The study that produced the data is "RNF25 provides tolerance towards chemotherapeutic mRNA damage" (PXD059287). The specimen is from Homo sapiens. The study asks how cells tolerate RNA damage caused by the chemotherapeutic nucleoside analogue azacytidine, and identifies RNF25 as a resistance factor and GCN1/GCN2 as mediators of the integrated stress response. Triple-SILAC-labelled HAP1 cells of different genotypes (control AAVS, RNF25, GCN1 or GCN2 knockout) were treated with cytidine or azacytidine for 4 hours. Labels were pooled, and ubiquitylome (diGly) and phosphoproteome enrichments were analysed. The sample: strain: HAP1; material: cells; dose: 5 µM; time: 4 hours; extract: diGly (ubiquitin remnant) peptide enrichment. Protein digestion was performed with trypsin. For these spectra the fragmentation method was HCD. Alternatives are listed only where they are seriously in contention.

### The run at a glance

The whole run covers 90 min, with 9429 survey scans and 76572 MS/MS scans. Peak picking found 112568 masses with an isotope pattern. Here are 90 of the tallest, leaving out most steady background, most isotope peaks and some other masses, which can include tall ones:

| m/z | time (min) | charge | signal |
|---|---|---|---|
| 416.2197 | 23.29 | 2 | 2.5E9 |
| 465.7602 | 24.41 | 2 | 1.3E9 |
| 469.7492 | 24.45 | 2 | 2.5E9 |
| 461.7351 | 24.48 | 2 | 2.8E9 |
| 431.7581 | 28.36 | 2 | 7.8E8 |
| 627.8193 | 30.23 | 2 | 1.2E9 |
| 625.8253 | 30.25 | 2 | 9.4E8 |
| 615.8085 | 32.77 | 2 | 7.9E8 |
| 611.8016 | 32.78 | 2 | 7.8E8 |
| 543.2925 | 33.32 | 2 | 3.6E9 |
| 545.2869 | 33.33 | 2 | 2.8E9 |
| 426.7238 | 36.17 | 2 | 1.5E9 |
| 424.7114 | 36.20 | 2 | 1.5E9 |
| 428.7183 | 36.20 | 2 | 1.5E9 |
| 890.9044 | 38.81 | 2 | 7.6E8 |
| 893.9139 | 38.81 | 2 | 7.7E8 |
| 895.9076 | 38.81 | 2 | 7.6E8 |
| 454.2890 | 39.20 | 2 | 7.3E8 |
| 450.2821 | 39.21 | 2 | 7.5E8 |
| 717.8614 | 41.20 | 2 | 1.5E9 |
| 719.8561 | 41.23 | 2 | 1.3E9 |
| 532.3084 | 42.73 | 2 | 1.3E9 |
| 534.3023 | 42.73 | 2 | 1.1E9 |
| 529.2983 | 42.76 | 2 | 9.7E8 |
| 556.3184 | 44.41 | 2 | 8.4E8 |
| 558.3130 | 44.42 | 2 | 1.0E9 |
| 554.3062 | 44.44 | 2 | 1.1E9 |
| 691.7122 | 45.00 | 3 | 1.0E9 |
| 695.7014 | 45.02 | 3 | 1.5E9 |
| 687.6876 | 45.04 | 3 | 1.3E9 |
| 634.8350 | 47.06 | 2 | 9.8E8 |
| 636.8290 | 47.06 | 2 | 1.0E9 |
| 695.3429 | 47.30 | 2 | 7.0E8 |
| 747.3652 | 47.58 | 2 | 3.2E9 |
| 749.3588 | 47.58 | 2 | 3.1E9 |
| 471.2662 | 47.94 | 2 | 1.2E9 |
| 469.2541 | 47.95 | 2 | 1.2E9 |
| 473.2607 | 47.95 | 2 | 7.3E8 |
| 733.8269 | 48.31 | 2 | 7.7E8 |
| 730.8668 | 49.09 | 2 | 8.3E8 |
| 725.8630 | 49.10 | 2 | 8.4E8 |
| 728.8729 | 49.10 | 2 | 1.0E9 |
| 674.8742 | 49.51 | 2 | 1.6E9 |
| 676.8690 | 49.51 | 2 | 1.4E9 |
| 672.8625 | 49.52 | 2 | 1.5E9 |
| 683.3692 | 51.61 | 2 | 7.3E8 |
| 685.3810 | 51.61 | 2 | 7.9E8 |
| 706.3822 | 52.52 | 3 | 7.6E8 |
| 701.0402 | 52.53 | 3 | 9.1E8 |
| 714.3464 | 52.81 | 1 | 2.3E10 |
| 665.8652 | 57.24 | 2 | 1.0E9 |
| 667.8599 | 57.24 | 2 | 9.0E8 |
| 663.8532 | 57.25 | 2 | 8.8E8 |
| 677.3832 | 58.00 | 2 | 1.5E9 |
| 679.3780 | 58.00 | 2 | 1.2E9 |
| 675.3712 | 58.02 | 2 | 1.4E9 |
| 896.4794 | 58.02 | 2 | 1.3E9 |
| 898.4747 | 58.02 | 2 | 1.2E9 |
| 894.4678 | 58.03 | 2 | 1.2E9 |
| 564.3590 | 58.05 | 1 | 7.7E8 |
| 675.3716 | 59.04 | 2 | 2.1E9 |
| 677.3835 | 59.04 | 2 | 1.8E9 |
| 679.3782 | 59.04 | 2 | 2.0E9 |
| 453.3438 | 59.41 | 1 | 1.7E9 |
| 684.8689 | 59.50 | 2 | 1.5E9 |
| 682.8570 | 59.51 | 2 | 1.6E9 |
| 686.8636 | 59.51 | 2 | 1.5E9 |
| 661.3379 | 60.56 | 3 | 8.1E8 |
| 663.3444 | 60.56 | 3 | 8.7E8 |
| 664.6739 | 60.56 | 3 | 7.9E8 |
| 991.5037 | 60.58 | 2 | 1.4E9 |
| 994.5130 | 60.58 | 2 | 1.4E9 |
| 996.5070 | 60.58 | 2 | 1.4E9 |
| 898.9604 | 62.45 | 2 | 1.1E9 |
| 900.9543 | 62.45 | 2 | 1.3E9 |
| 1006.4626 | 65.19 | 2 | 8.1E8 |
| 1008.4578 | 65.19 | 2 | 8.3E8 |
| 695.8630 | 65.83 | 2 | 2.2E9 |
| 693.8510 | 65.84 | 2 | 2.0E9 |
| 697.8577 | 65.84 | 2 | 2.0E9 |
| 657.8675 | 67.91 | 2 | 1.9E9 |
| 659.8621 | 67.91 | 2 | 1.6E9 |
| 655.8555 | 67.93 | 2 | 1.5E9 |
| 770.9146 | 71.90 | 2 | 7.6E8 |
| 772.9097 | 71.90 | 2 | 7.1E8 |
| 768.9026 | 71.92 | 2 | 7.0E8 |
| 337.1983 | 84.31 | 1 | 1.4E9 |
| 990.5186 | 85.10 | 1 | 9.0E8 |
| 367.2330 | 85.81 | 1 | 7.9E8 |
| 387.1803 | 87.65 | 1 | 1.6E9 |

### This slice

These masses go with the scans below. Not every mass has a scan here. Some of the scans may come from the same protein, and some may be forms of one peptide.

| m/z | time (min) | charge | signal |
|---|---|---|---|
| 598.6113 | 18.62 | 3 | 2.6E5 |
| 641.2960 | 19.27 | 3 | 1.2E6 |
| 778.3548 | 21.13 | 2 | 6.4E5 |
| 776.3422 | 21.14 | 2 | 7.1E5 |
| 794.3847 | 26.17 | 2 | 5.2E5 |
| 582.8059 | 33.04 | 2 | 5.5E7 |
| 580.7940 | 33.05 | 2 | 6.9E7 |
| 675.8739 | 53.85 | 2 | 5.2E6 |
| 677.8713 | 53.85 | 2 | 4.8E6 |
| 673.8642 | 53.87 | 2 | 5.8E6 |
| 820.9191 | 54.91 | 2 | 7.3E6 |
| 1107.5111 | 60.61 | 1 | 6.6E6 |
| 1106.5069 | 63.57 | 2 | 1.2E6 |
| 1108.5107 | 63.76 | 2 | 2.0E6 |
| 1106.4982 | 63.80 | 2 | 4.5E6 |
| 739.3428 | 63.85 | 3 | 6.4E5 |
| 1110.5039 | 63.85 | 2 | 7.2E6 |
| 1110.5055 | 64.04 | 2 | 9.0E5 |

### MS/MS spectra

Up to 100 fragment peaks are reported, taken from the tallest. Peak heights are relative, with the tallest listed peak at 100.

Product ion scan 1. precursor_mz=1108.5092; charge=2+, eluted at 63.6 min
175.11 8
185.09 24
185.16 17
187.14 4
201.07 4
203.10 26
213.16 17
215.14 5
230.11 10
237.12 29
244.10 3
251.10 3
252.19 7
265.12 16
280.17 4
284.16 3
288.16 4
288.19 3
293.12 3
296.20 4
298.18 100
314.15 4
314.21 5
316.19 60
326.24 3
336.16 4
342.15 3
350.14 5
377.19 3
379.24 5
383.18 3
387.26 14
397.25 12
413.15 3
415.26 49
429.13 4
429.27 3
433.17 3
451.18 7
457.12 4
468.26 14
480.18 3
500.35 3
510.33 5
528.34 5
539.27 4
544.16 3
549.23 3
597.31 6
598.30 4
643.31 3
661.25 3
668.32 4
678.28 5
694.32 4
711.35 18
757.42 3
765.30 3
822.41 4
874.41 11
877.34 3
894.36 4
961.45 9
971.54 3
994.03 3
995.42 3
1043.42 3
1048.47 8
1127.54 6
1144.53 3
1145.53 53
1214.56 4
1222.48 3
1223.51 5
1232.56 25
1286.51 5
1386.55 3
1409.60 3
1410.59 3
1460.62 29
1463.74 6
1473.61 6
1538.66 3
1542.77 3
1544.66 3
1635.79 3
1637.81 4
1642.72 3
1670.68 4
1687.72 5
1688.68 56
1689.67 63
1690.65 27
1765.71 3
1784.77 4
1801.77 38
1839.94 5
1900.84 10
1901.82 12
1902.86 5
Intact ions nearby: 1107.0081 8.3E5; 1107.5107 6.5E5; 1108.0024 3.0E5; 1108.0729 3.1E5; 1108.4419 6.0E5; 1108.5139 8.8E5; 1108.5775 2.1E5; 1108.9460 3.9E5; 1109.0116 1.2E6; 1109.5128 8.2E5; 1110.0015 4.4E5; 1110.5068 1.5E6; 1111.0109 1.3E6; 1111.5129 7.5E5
Peptide call: TTIVIC[+125.0477]C[+125.0477]SPSSYNESETK[+4.0251] (strong, 90%)
Source protein: Kinesin-1 heavy chain (KIF5B, P33176)
What each peak is:
252.19  y_2
468.26  y_4
597.31  y_5
711.35  y_6
874.41  y_7
961.45  y_8
1048.47  y_9
1145.53  y_10
1232.56  y_11
1460.62  y_12
1688.68  y_13
1801.77  y_14
1900.84  y_15
203.10  b_2
316.19  b_3
415.26  b_4
528.34  b_5
694.32  y_6-17
1214.56  y_11-18
1670.68  y_13-18
185.09  b_2-18
298.18  b_3-18
397.25  b_4-18
510.33  b_5-18
175.11  a_2
288.19  a_3
387.26  a_4
500.35  a_5
185.16  int. IV-28
187.14  int. TI-28
213.16  int. IV
215.14  int. TI
244.10  int. NE
251.10  int. SY
296.20  int. TIV-18
314.15  int. IC[+125.0477]-28
314.21  int. TIV
342.15  int. IC[+125.0477]
413.15  int. C[+125.0477]SP
429.13  int. C[+125.0477]C[+125.0477]-28
457.12  int. C[+125.0477]C[+125.0477]
544.16  int. C[+125.0477]C[+125.0477]S
549.23  int. PSSYN
678.28  int. PSSYNE
1689.67  y_13 iso1

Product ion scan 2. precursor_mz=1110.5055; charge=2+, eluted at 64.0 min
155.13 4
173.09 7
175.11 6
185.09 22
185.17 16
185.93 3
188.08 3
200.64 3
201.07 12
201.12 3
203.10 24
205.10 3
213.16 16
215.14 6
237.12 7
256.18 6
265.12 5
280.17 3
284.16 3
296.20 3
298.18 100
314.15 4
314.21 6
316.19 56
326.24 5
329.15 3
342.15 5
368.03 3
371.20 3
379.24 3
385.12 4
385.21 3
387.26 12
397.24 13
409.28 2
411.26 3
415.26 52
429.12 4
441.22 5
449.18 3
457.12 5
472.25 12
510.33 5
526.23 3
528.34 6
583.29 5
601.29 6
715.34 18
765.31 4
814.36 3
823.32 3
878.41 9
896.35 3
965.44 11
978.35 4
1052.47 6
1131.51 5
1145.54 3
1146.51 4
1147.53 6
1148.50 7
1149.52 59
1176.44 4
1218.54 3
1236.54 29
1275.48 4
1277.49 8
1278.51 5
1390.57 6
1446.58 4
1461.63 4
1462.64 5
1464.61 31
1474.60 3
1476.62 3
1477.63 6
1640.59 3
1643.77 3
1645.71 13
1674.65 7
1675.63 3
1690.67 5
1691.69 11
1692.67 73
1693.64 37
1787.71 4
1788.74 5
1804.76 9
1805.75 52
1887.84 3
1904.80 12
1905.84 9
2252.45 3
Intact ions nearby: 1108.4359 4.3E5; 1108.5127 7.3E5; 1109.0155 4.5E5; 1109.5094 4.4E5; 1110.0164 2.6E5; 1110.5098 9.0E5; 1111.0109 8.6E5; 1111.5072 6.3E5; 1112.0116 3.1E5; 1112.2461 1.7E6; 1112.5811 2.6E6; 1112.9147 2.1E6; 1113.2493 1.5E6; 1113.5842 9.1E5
Compared with scan 1, the neutral mass is about 3.99 Da heavier. Shared peaks include scan 1's b_2, b_3, b_4 and b_5. Shifted by that mass: that scan's y_2 to 256.18, y_4 to 472.25, y_5 to 601.29, y_6 to 715.34, y_7 to 878.41.
Peptide call: TTIVIC[+125.0477]C[+125.0477]SPSSYNESETK[+8.0142] (strong, 90%)
Source protein: Kinesin-1 heavy chain (KIF5B, P33176)
What each peak is:
155.13  y_1
256.18  y_2
385.21  y_3
472.25  y_4
601.29  y_5
715.34  y_6
878.41  y_7
965.44  y_8
1052.47  y_9
1149.52  y_10
1236.54  y_11
1464.61  y_12
1692.67  y_13
1805.75  y_14
1904.80  y_15
203.10  b_2
316.19  b_3
415.26  b_4
528.34  b_5
583.29  y_5-18
1131.51  y_10-18
1218.54  y_11-18
1446.58  y_12-18
1674.65  y_13-18
1675.63  y_13-17
1787.71  y_14-18
1788.74  y_14-17
185.09  b_2-18
298.18  b_3-18
397.24  b_4-18
510.33  b_5-18
175.11  a_2
387.26  a_4
185.17  int. IV-28
213.16  int. IV
215.14  int. TI
296.20  int. TIV-18
314.15  int. IC[+125.0477]-28
314.21  int. TIV
326.24  int. IVI
342.15  int. IC[+125.0477]
429.12  int. C[+125.0477]C[+125.0477]-28
441.22  int. VIC[+125.0477]
457.12  int. C[+125.0477]C[+125.0477]

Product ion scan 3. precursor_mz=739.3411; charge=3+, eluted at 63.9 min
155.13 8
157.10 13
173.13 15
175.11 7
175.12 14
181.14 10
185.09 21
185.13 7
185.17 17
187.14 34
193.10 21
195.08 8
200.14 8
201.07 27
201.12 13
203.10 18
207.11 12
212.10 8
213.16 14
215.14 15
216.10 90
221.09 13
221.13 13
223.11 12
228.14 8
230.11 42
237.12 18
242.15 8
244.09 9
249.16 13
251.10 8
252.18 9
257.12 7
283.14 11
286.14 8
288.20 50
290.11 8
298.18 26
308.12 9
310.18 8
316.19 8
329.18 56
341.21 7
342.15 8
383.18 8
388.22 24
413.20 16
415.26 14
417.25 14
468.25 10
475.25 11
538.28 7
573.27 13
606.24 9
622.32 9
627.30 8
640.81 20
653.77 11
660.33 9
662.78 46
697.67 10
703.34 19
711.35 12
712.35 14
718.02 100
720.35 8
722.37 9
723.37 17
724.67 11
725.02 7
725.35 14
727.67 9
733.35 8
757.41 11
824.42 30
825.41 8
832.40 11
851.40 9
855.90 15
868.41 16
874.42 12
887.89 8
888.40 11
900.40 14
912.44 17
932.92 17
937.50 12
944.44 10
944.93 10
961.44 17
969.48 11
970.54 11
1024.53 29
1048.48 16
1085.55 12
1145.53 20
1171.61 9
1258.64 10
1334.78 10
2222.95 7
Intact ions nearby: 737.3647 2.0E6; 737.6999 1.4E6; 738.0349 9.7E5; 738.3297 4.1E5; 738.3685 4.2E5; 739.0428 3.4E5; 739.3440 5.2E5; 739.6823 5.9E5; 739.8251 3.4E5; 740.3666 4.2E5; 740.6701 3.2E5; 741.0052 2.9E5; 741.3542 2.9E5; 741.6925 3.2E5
The same neutral mass as scan 1, at another charge and at about the same time. The peaks in common include that scan's b_4, y_2, y_4, y_6, y_7, y_8, y_9 and y_10.
Peptide call: TTIVIC[+125.0477]C[+125.0477]SPSSYNESETK[+4.0251] (strong, 90%)
Source protein: Kinesin-1 heavy chain (KIF5B, P33176)
What each peak is:
252.18  y_2
468.25  y_4
711.35  y_6
874.42  y_7
961.44  y_8
1048.48  y_9
1145.53  y_10
573.27  y_10^2
203.10  b_2
316.19  b_3
415.26  b_4
185.09  b_2-18
298.18  b_3-18
175.11  a_2

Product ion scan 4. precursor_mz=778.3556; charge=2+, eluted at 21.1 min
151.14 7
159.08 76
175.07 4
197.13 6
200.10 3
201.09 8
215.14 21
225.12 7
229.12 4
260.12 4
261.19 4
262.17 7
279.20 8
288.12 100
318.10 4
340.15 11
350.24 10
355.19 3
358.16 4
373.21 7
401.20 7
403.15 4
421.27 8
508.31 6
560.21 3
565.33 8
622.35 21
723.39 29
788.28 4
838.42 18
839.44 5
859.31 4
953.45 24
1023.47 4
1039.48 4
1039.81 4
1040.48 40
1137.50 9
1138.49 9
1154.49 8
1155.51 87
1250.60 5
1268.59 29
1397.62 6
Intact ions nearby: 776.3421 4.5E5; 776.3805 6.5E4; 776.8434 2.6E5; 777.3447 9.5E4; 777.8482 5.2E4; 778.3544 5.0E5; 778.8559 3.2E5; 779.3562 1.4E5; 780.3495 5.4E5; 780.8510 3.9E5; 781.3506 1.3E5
Peptide call: SAEIDSDDTGGSAAQK(+4.03) (very strong, 99%)
Source protein: Kinesin-1 heavy chain (KIF5B, P33176)
What each peak is:
151.14  y_1
279.20  y_2
350.24  y_3
421.27  y_4
508.31  y_5
565.33  y_6
622.35  y_7
723.39  y_8
838.42  y_9
953.45  y_10
1040.48  y_11
1155.51  y_12
1268.59  y_13
1397.62  y_14
159.08  b_2
288.12  b_3
401.20  b_4
261.19  y_2-18
262.17  y_2-17
1137.50  y_12-18
1138.49  y_12-17
260.12  a_3
200.10  int. AQ
201.09  int. AE
229.12  int. ID
318.10  int. DSD
340.15  int. EID-18
358.16  int. EID

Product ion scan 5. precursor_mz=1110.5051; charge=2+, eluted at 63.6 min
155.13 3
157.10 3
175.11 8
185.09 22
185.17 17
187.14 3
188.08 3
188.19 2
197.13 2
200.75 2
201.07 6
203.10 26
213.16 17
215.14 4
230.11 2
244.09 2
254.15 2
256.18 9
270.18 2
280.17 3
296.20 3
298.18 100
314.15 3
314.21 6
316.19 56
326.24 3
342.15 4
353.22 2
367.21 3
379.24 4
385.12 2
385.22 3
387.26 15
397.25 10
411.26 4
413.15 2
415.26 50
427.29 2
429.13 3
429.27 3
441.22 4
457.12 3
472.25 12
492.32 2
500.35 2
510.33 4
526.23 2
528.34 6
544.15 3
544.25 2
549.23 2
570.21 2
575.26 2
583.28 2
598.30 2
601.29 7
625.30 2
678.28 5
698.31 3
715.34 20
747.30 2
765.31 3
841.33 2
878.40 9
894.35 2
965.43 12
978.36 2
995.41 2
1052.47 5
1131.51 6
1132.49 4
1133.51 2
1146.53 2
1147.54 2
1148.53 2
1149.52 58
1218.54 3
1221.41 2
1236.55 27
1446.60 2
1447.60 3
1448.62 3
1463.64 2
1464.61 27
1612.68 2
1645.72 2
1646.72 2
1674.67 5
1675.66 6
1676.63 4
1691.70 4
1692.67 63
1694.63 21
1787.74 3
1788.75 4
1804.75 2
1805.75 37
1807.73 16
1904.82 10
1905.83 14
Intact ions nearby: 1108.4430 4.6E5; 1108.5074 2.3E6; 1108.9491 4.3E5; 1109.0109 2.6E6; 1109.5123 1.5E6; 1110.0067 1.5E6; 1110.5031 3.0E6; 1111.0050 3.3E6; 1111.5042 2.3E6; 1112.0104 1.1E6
Same precursor as scan 2 and at about the same time. Recurring here: that scan's y_8, y_9, y_10, y_11, y_12, y_13, y_14 and y_15.
Peptide call: TTIVIC[+125.0477]C[+125.0477]SPSSYNESETK[+8.0142] (strong, 90%)
Source protein: Kinesin-1 heavy chain (KIF5B, P33176)
What each peak is:
155.13  y_1
256.18  y_2
385.22  y_3
472.25  y_4
601.29  y_5
715.34  y_6
878.40  y_7
965.43  y_8
1052.47  y_9
1149.52  y_10
575.26  y_10^2
1236.55  y_11
1464.61  y_12
1692.67  y_13
1805.75  y_14
1904.82  y_15
203.10  b_2
316.19  b_3
415.26  b_4
528.34  b_5
367.21  y_3-18
583.28  y_5-18
698.31  y_6-17
1131.51  y_10-18
1132.49  y_10-17
1218.54  y_11-18
1446.60  y_12-18
1787.74  y_14-18
185.09  b_2-18
298.18  b_3-18
397.25  b_4-18
510.33  b_5-18
175.11  a_2
387.26  a_4
500.35  a_5
185.17  int. IV-28
187.14  int. TI-28
197.13  int. TI-18
213.16  int. IV
215.14  int. TI
244.09  int. NE
296.20  int. TIV-18
314.15  int. IC[+125.0477]-28
314.21  int. TIV
326.24  int. IVI
342.15  int. IC[+125.0477]
413.15  int. C[+125.0477]SP
427.29  int. TIVI
429.13  int. C[+125.0477]C[+125.0477]-28
441.22  int. VIC[+125.0477]
457.12  int. C[+125.0477]C[+125.0477]
544.15  int. C[+125.0477]C[+125.0477]S
549.23  int. PSSYN
570.21  int. IC[+125.0477]C[+125.0477]
678.28  int. PSSYNE
1447.60  y_12-18 iso1
1788.75  y_14-18 iso1
1905.83  y_15 iso1

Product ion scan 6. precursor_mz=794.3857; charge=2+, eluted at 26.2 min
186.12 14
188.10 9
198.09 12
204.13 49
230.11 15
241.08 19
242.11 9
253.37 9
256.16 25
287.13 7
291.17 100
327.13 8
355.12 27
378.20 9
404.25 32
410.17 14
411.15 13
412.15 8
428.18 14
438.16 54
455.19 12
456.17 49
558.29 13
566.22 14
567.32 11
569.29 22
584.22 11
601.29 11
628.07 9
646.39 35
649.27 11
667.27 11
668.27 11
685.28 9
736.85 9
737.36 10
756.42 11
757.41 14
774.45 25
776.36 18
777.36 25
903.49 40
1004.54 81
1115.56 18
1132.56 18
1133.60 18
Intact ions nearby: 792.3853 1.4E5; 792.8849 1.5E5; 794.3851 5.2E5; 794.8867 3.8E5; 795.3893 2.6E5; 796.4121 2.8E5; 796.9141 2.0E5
Peptide call: (-17.03)-QENTQTEQK(+114.04)LSGK (very strong, 99%)
Source protein: Kinesin-1 heavy chain (KIF5B, P33176)
What each peak is:
204.13  y_2
291.17  y_3
404.25  y_4
646.39  y_5
774.45  y_6
903.49  y_7
1004.54  y_8
241.08  b_2
355.12  b_3
456.17  b_4
584.22  b_5
685.28  b_6
186.12  y_2-18
757.41  y_6-17
1115.56  y_9-17
558.29  y_9-17^2
438.16  b_4-18
566.22  b_5-18
667.27  b_6-18
668.27  b_6-17
327.13  a_3
428.18  a_4
230.11  int. TQ
601.29  int. TEQK(+114.04)

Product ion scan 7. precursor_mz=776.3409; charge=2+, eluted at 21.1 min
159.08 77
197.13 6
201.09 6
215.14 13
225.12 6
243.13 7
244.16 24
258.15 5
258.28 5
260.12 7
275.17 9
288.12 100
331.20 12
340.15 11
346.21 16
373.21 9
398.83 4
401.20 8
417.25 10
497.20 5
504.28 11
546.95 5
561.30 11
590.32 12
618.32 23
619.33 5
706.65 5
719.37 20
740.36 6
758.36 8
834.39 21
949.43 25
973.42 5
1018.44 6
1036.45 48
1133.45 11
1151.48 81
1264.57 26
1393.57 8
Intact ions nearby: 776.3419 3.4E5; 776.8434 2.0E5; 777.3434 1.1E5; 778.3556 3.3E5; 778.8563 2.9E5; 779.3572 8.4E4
Compared with scan 4, this peptide measures about 4.03 Da lighter. Recurring here: scan 4's b_2, b_3 and b_4. Shifted by that mass: that scan's y_2 to 275.17, y_3 to 346.21, y_4 to 417.25, y_5 to 504.28, y_6 to 561.30.
Peptide call: SAEIDSDDTGGSAAQK (very strong, 99%)
Source protein: Kinesin-1 heavy chain (KIF5B, P33176)
What each peak is:
275.17  y_2
346.21  y_3
417.25  y_4
504.28  y_5
561.30  y_6
618.32  y_7
719.37  y_8
834.39  y_9
949.43  y_10
1036.45  y_11
1151.48  y_12
1264.57  y_13
159.08  b_2
288.12  b_3
401.20  b_4
258.15  y_2-17
1018.44  y_11-18
260.12  a_3
373.21  a_4
201.09  int. AE
215.14  int. EI-28
225.12  int. EI-18
243.13  int. EI

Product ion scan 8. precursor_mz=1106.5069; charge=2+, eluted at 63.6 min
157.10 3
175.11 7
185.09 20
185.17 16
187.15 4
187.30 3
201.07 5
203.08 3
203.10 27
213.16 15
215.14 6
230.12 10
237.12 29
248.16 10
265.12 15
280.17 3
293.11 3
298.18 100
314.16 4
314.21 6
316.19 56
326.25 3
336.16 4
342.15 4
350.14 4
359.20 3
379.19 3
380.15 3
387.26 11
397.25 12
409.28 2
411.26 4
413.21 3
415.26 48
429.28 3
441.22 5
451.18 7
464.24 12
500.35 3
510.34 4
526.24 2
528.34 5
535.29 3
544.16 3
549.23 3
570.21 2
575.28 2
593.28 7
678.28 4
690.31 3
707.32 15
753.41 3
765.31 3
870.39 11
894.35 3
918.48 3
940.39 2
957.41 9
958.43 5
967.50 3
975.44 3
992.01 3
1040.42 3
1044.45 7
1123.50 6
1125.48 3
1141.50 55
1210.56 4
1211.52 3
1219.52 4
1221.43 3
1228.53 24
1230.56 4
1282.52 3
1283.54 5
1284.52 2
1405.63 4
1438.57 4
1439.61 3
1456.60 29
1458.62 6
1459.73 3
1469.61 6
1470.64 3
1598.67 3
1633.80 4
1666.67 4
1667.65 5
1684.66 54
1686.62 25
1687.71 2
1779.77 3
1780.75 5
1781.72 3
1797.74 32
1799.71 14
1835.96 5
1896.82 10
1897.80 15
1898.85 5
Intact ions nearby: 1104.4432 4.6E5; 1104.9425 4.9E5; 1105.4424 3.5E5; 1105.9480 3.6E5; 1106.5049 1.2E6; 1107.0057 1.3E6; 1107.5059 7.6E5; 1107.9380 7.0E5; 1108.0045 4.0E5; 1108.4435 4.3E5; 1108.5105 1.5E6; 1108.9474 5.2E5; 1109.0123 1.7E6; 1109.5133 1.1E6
Relative to scan 3, the neutral mass is about 4.00 Da lighter. Recurring here: scan 3's b_2, b_3 and b_4.
Peptide call: TTIVIC[+125.0477]C[+125.0477]SPSSYNESETK (strong, 90%)
Source protein: Kinesin-1 heavy chain (KIF5B, P33176)
What each peak is:
248.16  y_2
464.24  y_4
593.28  y_5
707.32  y_6
870.39  y_7
957.41  y_8
1044.45  y_9
1141.50  y_10
1228.53  y_11
1456.60  y_12
1684.66  y_13
1797.74  y_14
1896.82  y_15
203.10  b_2
316.19  b_3
415.26  b_4
528.34  b_5
359.20  y_3-18
575.28  y_5-18
690.31  y_6-17
940.39  y_8-17
1123.50  y_10-18
1211.52  y_11-17
1438.57  y_12-18
1667.65  y_13-17
185.09  b_2-18
298.18  b_3-18
397.25  b_4-18
510.34  b_5-18
175.11  a_2
387.26  a_4
500.35  a_5
185.17  int. IV-28
187.15  int. TI-28
213.16  int. IV
215.14  int. TI
314.16  int. IC[+125.0477]-28
314.21  int. TIV
326.25  int. IVI
342.15  int. IC[+125.0477]
441.22  int. VIC[+125.0477]
544.16  int. C[+125.0477]C[+125.0477]S
549.23  int. PSSYN

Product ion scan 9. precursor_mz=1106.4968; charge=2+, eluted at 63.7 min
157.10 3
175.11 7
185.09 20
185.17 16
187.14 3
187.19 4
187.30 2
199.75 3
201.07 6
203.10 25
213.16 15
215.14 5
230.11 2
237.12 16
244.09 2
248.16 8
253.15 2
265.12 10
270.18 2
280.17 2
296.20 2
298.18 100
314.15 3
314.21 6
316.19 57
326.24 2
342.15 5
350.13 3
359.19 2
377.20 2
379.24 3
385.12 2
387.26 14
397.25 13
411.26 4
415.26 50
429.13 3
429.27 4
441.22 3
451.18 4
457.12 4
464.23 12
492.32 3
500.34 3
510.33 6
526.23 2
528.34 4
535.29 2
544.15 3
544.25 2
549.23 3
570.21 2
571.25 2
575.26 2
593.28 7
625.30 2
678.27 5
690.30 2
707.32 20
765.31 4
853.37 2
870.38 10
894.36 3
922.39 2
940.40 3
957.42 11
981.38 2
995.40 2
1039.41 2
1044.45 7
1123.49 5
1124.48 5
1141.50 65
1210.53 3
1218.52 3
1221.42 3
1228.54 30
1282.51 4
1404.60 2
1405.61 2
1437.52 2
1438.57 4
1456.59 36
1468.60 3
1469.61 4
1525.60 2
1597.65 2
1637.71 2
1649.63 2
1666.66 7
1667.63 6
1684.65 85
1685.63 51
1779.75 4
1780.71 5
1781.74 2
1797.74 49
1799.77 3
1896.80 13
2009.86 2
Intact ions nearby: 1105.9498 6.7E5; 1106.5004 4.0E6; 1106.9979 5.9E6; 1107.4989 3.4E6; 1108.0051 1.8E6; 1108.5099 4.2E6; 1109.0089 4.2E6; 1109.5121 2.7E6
Same precursor as scan 8 and at about the same time. Shared peaks include that scan's y_8, y_9, y_10, y_11, y_12, y_13, y_14 and y_15.
Peptide call: TTIVIC[+125.0477]C[+125.0477]SPSSYNESETK (strong, 90%)
Source protein: Kinesin-1 heavy chain (KIF5B, P33176)
What each peak is:
248.16  y_2
377.20  y_3
464.23  y_4
593.28  y_5
707.32  y_6
870.38  y_7
957.42  y_8
1044.45  y_9
1141.50  y_10
571.25  y_10^2
1228.54  y_11
1456.59  y_12
1684.65  y_13
1797.74  y_14
1896.80  y_15
203.10  b_2
316.19  b_3
415.26  b_4
528.34  b_5
359.19  y_3-18
575.26  y_5-18
690.30  y_6-17
1123.49  y_10-18
1124.48  y_10-17
1210.53  y_11-18
1438.57  y_12-18
1667.63  y_13-17
1780.71  y_14-17
185.09  b_2-18
298.18  b_3-18
397.25  b_4-18
510.33  b_5-18
175.11  a_2
387.26  a_4
500.34  a_5
185.17  int. IV-28
187.14  int. TI-28
213.16  int. IV
215.14  int. TI
244.09  int. NE
296.20  int. TIV-18
314.15  int. IC[+125.0477]-28
314.21  int. TIV
326.24  int. IVI
342.15  int. IC[+125.0477]
429.13  int. C[+125.0477]C[+125.0477]-28
441.22  int. VIC[+125.0477]
457.12  int. C[+125.0477]C[+125.0477]
544.15  int. C[+125.0477]C[+125.0477]S
549.23  int. PSSYN
570.21  int. IC[+125.0477]C[+125.0477]
678.27  int. PSSYNE

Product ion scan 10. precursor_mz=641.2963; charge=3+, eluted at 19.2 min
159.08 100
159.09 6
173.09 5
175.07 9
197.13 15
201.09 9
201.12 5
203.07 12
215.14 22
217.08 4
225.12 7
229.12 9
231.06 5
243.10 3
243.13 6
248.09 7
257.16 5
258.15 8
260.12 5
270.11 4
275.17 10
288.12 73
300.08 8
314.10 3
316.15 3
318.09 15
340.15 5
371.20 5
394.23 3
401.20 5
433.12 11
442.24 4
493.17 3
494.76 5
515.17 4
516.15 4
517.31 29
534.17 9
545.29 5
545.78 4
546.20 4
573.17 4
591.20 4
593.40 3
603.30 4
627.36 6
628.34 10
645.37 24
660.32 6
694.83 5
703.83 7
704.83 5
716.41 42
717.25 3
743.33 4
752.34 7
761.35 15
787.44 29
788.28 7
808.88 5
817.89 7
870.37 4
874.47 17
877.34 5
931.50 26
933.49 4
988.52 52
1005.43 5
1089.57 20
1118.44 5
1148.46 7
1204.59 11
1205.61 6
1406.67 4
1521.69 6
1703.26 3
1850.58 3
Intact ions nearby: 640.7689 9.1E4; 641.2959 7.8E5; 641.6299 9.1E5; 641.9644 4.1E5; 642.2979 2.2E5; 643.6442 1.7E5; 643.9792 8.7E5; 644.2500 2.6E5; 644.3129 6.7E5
Compared with scan 7, the neutral mass is about 370.20 Da heavier. Shared peaks include scan 7's b_2, b_3, b_4 and y_2. Moved by the same mass: that scan's y_3 to 716.41 (y_5 here), y_4 to 787.44 (y_6 here), y_5 to 874.47 (y_7 here), y_6 to 931.50 (y_8 here), y_7 to 988.52 (y_9 here).
Peptide call: SAEIDSDDTGGSAAQK(+114.04)QK (very strong, 99%)
Source protein: Kinesin-1 heavy chain (KIF5B, P33176)
What each peak is:
275.17  y_2
517.31  y_3
645.37  y_4
716.41  y_5
787.44  y_6
394.23  y_6^2
874.47  y_7
931.50  y_8
988.52  y_9
494.76  y_9^2
1089.57  y_10
545.29  y_10^2
1204.59  y_11
660.32  y_12^2
1406.67  y_13
703.83  y_13^2
1521.69  y_14
761.35  y_14^2
817.89  y_15^2
159.08  b_2
288.12  b_3
401.20  b_4
257.16  y_2-18
258.15  y_2-17
628.34  y_4-17
694.83  y_13-18^2
752.34  y_14-18^2
808.88  y_15-18^2
270.11  b_3-18
260.12  a_3
173.09  int. AE-28
175.07  int. DS-28
201.09  int. AE
201.12  int. ID-28
203.07  int. DS
215.14  int. EI-28
217.08  int. DT
225.12  int. EI-18
229.12  int. ID
231.06  int. DD
243.13  int. EI
300.08  int. DSD-18
316.15  int. IDS
318.09  int. DSD
371.20  int. QK(+114.04)
433.12  int. DSDD
442.24  int. AQK(+114.04)

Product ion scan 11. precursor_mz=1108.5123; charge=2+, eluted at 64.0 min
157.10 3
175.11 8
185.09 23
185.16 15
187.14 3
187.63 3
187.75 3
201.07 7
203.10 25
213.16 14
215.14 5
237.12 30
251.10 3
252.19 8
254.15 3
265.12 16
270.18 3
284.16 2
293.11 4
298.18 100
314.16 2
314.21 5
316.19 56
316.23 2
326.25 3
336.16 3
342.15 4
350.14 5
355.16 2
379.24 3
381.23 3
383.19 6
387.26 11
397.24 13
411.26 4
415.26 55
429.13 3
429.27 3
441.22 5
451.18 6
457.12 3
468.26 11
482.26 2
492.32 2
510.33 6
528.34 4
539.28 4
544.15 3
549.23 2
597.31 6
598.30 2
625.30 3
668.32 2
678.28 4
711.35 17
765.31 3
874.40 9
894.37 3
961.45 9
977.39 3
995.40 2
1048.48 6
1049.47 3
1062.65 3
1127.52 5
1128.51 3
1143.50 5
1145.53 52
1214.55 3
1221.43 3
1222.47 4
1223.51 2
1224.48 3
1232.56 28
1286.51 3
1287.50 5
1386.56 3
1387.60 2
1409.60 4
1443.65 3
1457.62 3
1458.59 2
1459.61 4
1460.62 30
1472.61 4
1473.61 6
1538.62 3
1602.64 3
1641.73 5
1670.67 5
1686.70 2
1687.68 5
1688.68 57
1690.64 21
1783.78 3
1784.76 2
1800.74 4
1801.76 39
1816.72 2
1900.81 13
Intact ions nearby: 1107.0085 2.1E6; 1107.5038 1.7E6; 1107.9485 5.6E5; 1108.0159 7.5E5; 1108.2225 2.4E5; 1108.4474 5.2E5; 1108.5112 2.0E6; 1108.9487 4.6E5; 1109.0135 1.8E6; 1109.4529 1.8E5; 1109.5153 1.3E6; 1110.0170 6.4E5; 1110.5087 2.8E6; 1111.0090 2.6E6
Same precursor as scan 1 and at about the same time. The peaks in common include scan 1's y_8, y_9, y_10, y_11, y_12, y_13, y_14 and y_15.
Peptide call: TTIVIC[+125.0477]C[+125.0477]SPSSYNESETK[+4.0251] (strong, 90%)
Source protein: Kinesin-1 heavy chain (KIF5B, P33176)
What each peak is:
252.19  y_2
381.23  y_3
468.26  y_4
597.31  y_5
711.35  y_6
874.40  y_7
961.45  y_8
1048.48  y_9
1145.53  y_10
1232.56  y_11
1460.62  y_12
1688.68  y_13
1801.76  y_14
1900.81  y_15
203.10  b_2
316.19  b_3
415.26  b_4
528.34  b_5
1127.52  y_10-18
1128.51  y_10-17
1214.55  y_11-18
1670.67  y_13-18
1784.76  y_14-17
1049.47  y_17-17^2
185.09  b_2-18
298.18  b_3-18
397.24  b_4-18
510.33  b_5-18
175.11  a_2
387.26  a_4
185.16  int. IV-28
187.14  int. TI-28
213.16  int. IV
215.14  int. TI
251.10  int. SY
314.16  int. IC[+125.0477]-28
314.21  int. TIV
326.25  int. IVI
342.15  int. IC[+125.0477]
429.13  int. C[+125.0477]C[+125.0477]-28
441.22  int. VIC[+125.0477]
457.12  int. C[+125.0477]C[+125.0477]
544.15  int. C[+125.0477]C[+125.0477]S
549.23  int. PSSYN
678.28  int. PSSYNE

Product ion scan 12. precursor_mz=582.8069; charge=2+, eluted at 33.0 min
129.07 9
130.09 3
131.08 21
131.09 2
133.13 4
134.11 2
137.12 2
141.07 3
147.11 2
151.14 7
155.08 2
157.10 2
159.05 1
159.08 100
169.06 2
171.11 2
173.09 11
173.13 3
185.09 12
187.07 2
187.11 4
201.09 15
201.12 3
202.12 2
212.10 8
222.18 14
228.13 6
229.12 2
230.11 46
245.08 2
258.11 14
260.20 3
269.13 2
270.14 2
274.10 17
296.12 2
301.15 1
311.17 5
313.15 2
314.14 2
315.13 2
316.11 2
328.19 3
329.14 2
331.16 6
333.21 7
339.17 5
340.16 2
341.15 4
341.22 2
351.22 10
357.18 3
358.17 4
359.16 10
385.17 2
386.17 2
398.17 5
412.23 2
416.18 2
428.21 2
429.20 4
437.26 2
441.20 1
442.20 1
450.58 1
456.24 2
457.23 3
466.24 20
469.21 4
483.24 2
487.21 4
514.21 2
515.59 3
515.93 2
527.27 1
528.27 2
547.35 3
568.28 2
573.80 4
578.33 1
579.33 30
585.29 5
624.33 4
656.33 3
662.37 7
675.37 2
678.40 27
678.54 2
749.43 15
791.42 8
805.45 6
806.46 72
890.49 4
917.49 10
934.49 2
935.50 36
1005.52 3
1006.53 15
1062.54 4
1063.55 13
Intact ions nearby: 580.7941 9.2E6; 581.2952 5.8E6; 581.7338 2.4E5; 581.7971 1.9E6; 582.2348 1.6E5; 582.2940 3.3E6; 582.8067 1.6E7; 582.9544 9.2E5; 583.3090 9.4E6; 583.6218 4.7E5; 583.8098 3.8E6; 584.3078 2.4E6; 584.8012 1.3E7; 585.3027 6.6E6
Peptide call: TGAEGAVLDEAK(+4.03) (very strong, 99%)
Source protein: Kinesin-1 heavy chain (KIF5B, P33176) (or a close relative)
What each peak is:
151.14  y_1
222.18  y_2
351.22  y_3
466.24  y_4
579.33  y_5
678.40  y_6
749.43  y_7
806.46  y_8
935.50  y_9
1006.53  y_10
1063.55  y_11
159.08  b_2
230.11  b_3
359.16  b_4
416.18  b_5
487.21  b_6
133.13  y_1-18
134.11  y_1-17
333.21  y_3-18
917.49  y_9-18
141.07  b_2-18
212.10  b_3-18
341.15  b_4-18
398.17  b_5-18
469.21  b_6-18
568.28  b_7-18
131.08  a_2
202.12  a_3
331.16  a_4
573.80  precursor-18^2
129.07  int. GA
169.06  int. EG-18
171.11  int. AV
173.09  int. AE-28
187.07  int. EG
201.09  int. AE
201.12  int. LD-28
228.13  int. GAV
229.12  int. LD
245.08  int. DE
258.11  int. GAE
315.13  int. GAEG
316.11  int. DEA
328.19  int. VLD
329.14  int. AEGA
341.22  int. GAVL
357.18  int. EGAV
429.20  int. LDEA
457.23  int. VLDE

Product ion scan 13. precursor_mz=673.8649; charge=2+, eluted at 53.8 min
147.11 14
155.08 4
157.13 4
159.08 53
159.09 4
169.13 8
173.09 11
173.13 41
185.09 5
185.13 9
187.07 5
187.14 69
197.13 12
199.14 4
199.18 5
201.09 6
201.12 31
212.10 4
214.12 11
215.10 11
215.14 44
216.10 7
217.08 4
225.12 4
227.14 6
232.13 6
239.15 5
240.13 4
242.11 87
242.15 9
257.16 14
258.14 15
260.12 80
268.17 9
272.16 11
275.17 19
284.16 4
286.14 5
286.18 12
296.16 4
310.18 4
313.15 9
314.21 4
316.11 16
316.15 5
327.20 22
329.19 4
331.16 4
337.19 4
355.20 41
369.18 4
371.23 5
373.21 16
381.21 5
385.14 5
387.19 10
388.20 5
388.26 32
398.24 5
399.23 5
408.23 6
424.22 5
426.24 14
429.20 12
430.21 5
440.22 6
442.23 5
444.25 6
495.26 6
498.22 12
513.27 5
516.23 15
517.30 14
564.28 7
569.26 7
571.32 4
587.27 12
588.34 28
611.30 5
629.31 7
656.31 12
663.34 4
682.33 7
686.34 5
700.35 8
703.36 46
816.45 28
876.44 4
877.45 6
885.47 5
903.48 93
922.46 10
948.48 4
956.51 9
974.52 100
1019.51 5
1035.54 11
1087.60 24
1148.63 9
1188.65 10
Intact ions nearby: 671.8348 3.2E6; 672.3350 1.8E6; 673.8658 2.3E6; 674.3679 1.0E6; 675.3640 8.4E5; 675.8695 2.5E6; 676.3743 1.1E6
Peptide call: SATLASIDAELQK (very strong, 99%)
Source protein: Kinesin-1 heavy chain (KIF5B, P33176)
What each peak is:
147.11  y_1
275.17  y_2
388.26  y_3
517.30  y_4
588.34  y_5
703.36  y_6
816.45  y_7
903.48  y_8
974.52  y_9
1087.60  y_10
1188.65  y_11
159.08  b_2
260.12  b_3
373.21  b_4
444.25  b_5
257.16  y_2-18
258.14  y_2-17
371.23  y_3-17
686.34  y_6-17
885.47  y_8-18
956.51  y_9-18
242.11  b_3-18
355.20  b_4-18
426.24  b_5-18
513.27  b_6-18
232.13  a_3
155.08  int. AT-18
157.13  int. LA-28
173.09  int. AT
173.13  int. SI-28
185.13  int. LA
187.07  int. DA
187.14  int. TL-28
197.13  int. TL-18
201.09  int. AE
201.12  int. SI
215.14  int. TL
242.15  int. LQ
268.17  int. ATL-18
272.16  int. LAS
286.18  int. ATL
316.11  int. DAE
387.19  int. ASID
429.20  int. IDAE
442.23  int. AELQ

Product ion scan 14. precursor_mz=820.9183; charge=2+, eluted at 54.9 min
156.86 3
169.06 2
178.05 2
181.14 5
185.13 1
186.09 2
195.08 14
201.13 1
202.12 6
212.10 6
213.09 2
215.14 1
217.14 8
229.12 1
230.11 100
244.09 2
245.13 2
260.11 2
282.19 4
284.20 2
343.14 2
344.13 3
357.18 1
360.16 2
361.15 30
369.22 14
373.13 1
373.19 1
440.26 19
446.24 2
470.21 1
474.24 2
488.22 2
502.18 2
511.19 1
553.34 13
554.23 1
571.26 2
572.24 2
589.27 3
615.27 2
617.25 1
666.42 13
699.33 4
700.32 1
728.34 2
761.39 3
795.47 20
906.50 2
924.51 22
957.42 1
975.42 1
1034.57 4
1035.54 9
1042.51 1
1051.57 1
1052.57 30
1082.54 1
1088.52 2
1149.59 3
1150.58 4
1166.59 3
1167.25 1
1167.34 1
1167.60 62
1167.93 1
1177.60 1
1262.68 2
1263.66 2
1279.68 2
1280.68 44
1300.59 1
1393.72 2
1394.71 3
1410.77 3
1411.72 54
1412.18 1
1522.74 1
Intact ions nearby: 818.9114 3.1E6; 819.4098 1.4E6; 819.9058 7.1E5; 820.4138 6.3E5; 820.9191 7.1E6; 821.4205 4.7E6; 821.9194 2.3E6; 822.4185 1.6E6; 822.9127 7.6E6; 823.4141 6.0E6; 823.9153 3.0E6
Peptide call: TQMLDQEELLASTR(+6.02) (very strong, 99%)
Source protein: Kinesin-1 heavy chain (KIF5B, P33176)
What each peak is:
181.14  y_1
282.19  y_2
369.22  y_3
440.26  y_4
553.34  y_5
666.42  y_6
795.47  y_7
924.51  y_8
1052.57  y_9
1167.60  y_10
1280.68  y_11
1411.72  y_12
230.11  b_2
361.15  b_3
474.24  b_4
589.27  b_5
975.42  b_8
906.50  y_8-18
1034.57  y_9-18
1035.54  y_9-17
1149.59  y_10-18
1150.58  y_10-17
1262.68  y_11-18
1263.66  y_11-17
1393.72  y_12-18
1394.71  y_12-17
1522.74  y_13-17
761.39  y_13-18^2
212.10  b_2-18
213.09  b_2-17
343.14  b_3-18
344.13  b_3-17
571.26  b_5-18
572.24  b_5-17
202.12  a_2
446.24  a_4
185.13  int. LA
201.13  int. LD-28
217.14  int. ML-28
229.12  int. LD
244.09  int. DQ
245.13  int. ML
260.11  int. QM
357.18  int. LDQ
360.16  int. MLD
373.13  int. DQE
373.19  int. QML
488.22  int. QMLD
502.18  int. DQEE

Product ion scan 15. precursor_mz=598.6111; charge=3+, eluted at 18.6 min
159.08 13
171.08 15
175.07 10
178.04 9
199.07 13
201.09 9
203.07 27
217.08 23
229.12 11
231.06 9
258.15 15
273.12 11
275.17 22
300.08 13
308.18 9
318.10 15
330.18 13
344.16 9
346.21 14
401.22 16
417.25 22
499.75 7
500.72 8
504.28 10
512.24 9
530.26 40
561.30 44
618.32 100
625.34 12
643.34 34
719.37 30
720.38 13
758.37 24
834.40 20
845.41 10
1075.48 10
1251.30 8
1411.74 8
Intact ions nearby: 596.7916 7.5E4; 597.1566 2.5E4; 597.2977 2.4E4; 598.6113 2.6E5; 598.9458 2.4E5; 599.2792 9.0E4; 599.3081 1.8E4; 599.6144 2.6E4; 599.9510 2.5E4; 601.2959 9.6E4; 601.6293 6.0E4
Relative to scan 7, the neutral mass is about 242.14 Da heavier. Recurring here: scan 7's y_2, y_3, y_4, y_5, y_6, y_7, y_8 and y_9. Moved by the same mass: scan 7's b_2 to 401.22 (b_3 here), b_3 to 530.26 (b_4 here), b_4 to 643.34 (b_5 here).
Peptide call: K(+114.04)SAEIDSDDTGGSAAQK (very strong, 99%)
Source protein: Kinesin-1 heavy chain (KIF5B, P33176)
What each peak is:
275.17  y_2
346.21  y_3
417.25  y_4
504.28  y_5
561.30  y_6
618.32  y_7
719.37  y_8
834.40  y_9
330.18  b_2
401.22  b_3
530.26  b_4
643.34  b_5
758.37  b_6
845.41  b_7
258.15  y_2-17
512.24  b_4-18
625.34  b_5-18
159.08  int. SA
175.07  int. DS-28
199.07  int. DT-18
201.09  int. AE
203.07  int. DS
217.08  int. DT
229.12  int. ID
231.06  int. DD
273.12  int. GGSA
300.08  int. DSD-18
318.10  int. DSD

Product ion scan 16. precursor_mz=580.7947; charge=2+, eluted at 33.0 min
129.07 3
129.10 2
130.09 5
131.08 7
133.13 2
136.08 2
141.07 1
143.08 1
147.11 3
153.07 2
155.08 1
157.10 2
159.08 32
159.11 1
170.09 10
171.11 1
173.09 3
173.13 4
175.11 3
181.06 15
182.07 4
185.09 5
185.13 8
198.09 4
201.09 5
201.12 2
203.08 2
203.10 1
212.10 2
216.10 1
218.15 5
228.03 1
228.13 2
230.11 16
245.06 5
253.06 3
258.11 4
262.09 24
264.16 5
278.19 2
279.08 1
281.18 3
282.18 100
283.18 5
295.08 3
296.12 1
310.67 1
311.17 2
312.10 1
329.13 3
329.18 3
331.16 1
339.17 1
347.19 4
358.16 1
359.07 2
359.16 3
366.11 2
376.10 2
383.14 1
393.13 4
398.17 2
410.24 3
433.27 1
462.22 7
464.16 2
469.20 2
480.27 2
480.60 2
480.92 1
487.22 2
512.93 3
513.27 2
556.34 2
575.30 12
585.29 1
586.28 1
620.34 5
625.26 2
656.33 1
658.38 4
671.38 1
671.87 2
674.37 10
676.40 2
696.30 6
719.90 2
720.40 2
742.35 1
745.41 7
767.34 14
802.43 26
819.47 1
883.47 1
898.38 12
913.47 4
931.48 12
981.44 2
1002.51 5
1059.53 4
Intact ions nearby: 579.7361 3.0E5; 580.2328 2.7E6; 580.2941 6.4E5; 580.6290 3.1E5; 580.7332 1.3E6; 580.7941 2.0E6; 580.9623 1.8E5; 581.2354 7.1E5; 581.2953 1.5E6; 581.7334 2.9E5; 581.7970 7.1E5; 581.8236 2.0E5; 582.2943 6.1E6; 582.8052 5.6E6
Relative to scan 12, this peptide measures about 4.02 Da lighter. The peaks in common include that scan's b_2, b_3, b_4 and b_6. Moved by the same mass: that scan's y_1 to 147.11, y_2 to 218.15, y_3 to 347.19, y_4 to 462.22, y_5 to 575.30.
Peptide call: TGAEGAVLDEAK (very strong, 99%)
Source protein: Kinesin-1 heavy chain (KIF5B, P33176) (or a close relative)
What each peak is:
147.11  y_1
218.15  y_2
347.19  y_3
462.22  y_4
575.30  y_5
674.37  y_6
745.41  y_7
802.43  y_8
931.48  y_9
1002.51  y_10
1059.53  y_11
159.08  b_2
230.11  b_3
359.16  b_4
487.22  b_6
586.28  b_7
129.10  y_1-18
130.09  y_1-17
201.12  y_2-17
329.18  y_3-18
913.47  y_9-18
141.07  b_2-18
212.10  b_3-18
398.17  b_5-18
469.20  b_6-18
131.08  a_2
331.16  a_4
228.13  int. GAV
258.11  int. GAE

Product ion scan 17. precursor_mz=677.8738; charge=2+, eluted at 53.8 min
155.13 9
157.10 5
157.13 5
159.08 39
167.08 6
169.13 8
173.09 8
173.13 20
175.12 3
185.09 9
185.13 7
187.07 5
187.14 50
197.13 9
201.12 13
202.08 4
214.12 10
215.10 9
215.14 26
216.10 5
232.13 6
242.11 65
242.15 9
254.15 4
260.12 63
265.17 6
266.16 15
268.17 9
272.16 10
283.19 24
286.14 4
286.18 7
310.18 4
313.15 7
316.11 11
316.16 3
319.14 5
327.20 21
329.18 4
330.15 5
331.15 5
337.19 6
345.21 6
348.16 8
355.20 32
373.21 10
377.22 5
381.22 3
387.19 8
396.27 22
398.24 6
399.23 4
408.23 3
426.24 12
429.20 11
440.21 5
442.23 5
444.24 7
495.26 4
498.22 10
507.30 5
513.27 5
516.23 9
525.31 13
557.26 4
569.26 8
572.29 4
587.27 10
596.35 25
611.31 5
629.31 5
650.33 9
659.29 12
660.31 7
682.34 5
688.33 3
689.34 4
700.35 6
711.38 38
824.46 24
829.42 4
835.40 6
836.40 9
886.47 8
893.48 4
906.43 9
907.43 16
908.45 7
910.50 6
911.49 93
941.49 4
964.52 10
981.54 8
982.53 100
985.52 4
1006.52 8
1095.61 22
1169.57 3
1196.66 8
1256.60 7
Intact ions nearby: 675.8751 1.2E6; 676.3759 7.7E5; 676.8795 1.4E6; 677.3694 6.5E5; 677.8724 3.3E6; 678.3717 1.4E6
Compared with scan 13, this peptide measures about 8.02 Da heavier. The peaks in common include that scan's b_2, b_3, b_4 and b_5. Shifted by that mass: that scan's y_1 to 155.13, y_2 to 283.19, y_3 to 396.27, y_4 to 525.31, y_5 to 596.35.
Peptide call: SATLASIDAELQK(+8.01) (very strong, 99%)
Source protein: Kinesin-1 heavy chain (KIF5B, P33176)
What each peak is:
155.13  y_1
283.19  y_2
396.27  y_3
525.31  y_4
596.35  y_5
711.38  y_6
824.46  y_7
911.49  y_8
982.53  y_9
1095.61  y_10
1196.66  y_11
159.08  b_2
260.12  b_3
373.21  b_4
444.24  b_5
265.17  y_2-18
266.16  y_2-17
507.30  y_4-18
893.48  y_8-18
964.52  y_9-18
242.11  b_3-18
355.20  b_4-18
426.24  b_5-18
513.27  b_6-18
232.13  a_3
345.21  a_4
157.13  int. LA-28
173.09  int. AT
173.13  int. SI-28
185.13  int. LA
187.07  int. DA
187.14  int. TL-28
197.13  int. TL-18
201.12  int. SI
215.14  int. TL
242.15  int. LQ
254.15  int. LAS-18
268.17  int. ATL-18
272.16  int. LAS
286.18  int. ATL
316.11  int. DAE
429.20  int. IDAE
442.23  int. AELQ

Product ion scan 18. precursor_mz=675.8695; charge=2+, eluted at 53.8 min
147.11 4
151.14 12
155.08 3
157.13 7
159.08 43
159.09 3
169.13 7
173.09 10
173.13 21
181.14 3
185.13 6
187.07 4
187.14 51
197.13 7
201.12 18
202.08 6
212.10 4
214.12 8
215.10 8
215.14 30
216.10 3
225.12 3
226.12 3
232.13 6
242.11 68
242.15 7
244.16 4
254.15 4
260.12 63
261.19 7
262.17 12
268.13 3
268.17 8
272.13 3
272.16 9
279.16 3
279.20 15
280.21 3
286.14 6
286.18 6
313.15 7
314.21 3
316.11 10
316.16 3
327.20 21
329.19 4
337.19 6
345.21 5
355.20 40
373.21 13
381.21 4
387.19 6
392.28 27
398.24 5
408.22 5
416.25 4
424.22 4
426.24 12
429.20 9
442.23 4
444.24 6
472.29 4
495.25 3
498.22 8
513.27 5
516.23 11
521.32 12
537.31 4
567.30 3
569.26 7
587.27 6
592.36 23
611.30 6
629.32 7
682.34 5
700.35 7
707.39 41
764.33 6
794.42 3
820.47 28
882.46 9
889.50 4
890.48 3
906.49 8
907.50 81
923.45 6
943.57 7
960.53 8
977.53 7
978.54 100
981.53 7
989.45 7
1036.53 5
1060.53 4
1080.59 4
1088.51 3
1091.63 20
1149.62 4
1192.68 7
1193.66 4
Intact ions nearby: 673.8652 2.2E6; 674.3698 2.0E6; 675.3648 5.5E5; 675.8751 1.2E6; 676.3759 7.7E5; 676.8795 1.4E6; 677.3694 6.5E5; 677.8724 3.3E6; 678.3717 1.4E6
Against scan 13, this peptide measures about 4.01 Da heavier. Shared peaks include scan 13's b_2, b_3, b_4 and b_5. Shifted by that mass: scan 13's y_4 to 521.32, y_5 to 592.36, y_6 to 707.39, y_7 to 820.47, y_8 to 907.50.
Peptide call: SATLASIDAELQK(+4.03) (strong, 90%)
Source protein: Kinesin-1 heavy chain (KIF5B, P33176)
What each peak is:
151.14  y_1
279.20  y_2
392.28  y_3
521.32  y_4
592.36  y_5
707.39  y_6
820.47  y_7
907.50  y_8
978.54  y_9
1091.63  y_10
1192.68  y_11
159.08  b_2
260.12  b_3
373.21  b_4
444.24  b_5
261.19  y_2-18
262.17  y_2-17
889.50  y_8-18
890.48  y_8-17
960.53  y_9-18
537.31  y_10-18^2
242.11  b_3-18
355.20  b_4-18
426.24  b_5-18
513.27  b_6-18
232.13  a_3
345.21  a_4
416.25  a_5
155.08  int. AT-18
157.13  int. LA-28
173.09  int. AT
173.13  int. SI-28
185.13  int. LA
187.07  int. DA
187.14  int. TL-28
197.13  int. TL-18
201.12  int. SI
215.14  int. TL
242.15  int. LQ
254.15  int. LAS-18
268.17  int. ATL-18
272.16  int. LAS
286.18  int. ATL
316.11  int. DAE
387.19  int. ASID
429.20  int. IDAE
442.23  int. AELQ

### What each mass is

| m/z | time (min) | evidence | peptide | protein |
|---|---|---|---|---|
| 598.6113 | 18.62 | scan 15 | K(+114.04)SAEIDSDDTGGSAAQK | KIF5B |
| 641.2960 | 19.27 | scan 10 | SAEIDSDDTGGSAAQK(+114.04)QK | KIF5B |
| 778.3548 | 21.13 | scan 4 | SAEIDSDDTGGSAAQK(+4.03) | KIF5B |
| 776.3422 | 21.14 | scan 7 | SAEIDSDDTGGSAAQK | KIF5B |
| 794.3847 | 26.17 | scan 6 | (-17.03)-QENTQTEQK(+114.04)LSGK | KIF5B |
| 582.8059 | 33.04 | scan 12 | TGAEGAVLDEAK(+4.03) | KIF5B (or a close relative) |
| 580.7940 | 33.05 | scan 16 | TGAEGAVLDEAK | KIF5B (or a close relative) |
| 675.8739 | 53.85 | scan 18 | SATLASIDAELQK(+4.03) | KIF5B |
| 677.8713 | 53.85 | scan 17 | SATLASIDAELQK(+8.01) | KIF5B |
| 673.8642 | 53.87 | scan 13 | SATLASIDAELQK | KIF5B |
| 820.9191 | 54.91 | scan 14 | TQMLDQEELLASTR(+6.02) | KIF5B |
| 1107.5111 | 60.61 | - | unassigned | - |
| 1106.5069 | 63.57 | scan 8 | TTIVIC[+125.0477]C[+125.0477]SPSSYNESETK | KIF5B |
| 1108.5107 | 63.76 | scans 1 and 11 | TTIVIC[+125.0477]C[+125.0477]SPSSYNESETK[+4.0251] | KIF5B |
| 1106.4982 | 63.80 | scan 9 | TTIVIC[+125.0477]C[+125.0477]SPSSYNESETK | KIF5B |
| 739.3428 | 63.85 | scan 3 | TTIVIC[+125.0477]C[+125.0477]SPSSYNESETK[+4.0251] | KIF5B |
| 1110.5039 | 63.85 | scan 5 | TTIVIC[+125.0477]C[+125.0477]SPSSYNESETK[+8.0142] | KIF5B |
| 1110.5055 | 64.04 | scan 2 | TTIVIC[+125.0477]C[+125.0477]SPSSYNESETK[+8.0142] | KIF5B |

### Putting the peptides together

- Scans 1, 2, 3, 4, 5, 6, 7, 8, 9, 10, 11, 12, 13, 14, 15, 16, 17 and 18: 8 peptides of Kinesin-1 heavy chain (KIF5B, P33176). These scans cover residues 214-226, 241-252, 296-313, 451-464, 527-539 and 813-831 of its 963 residues. 1 of the peptides could also come from a close relative.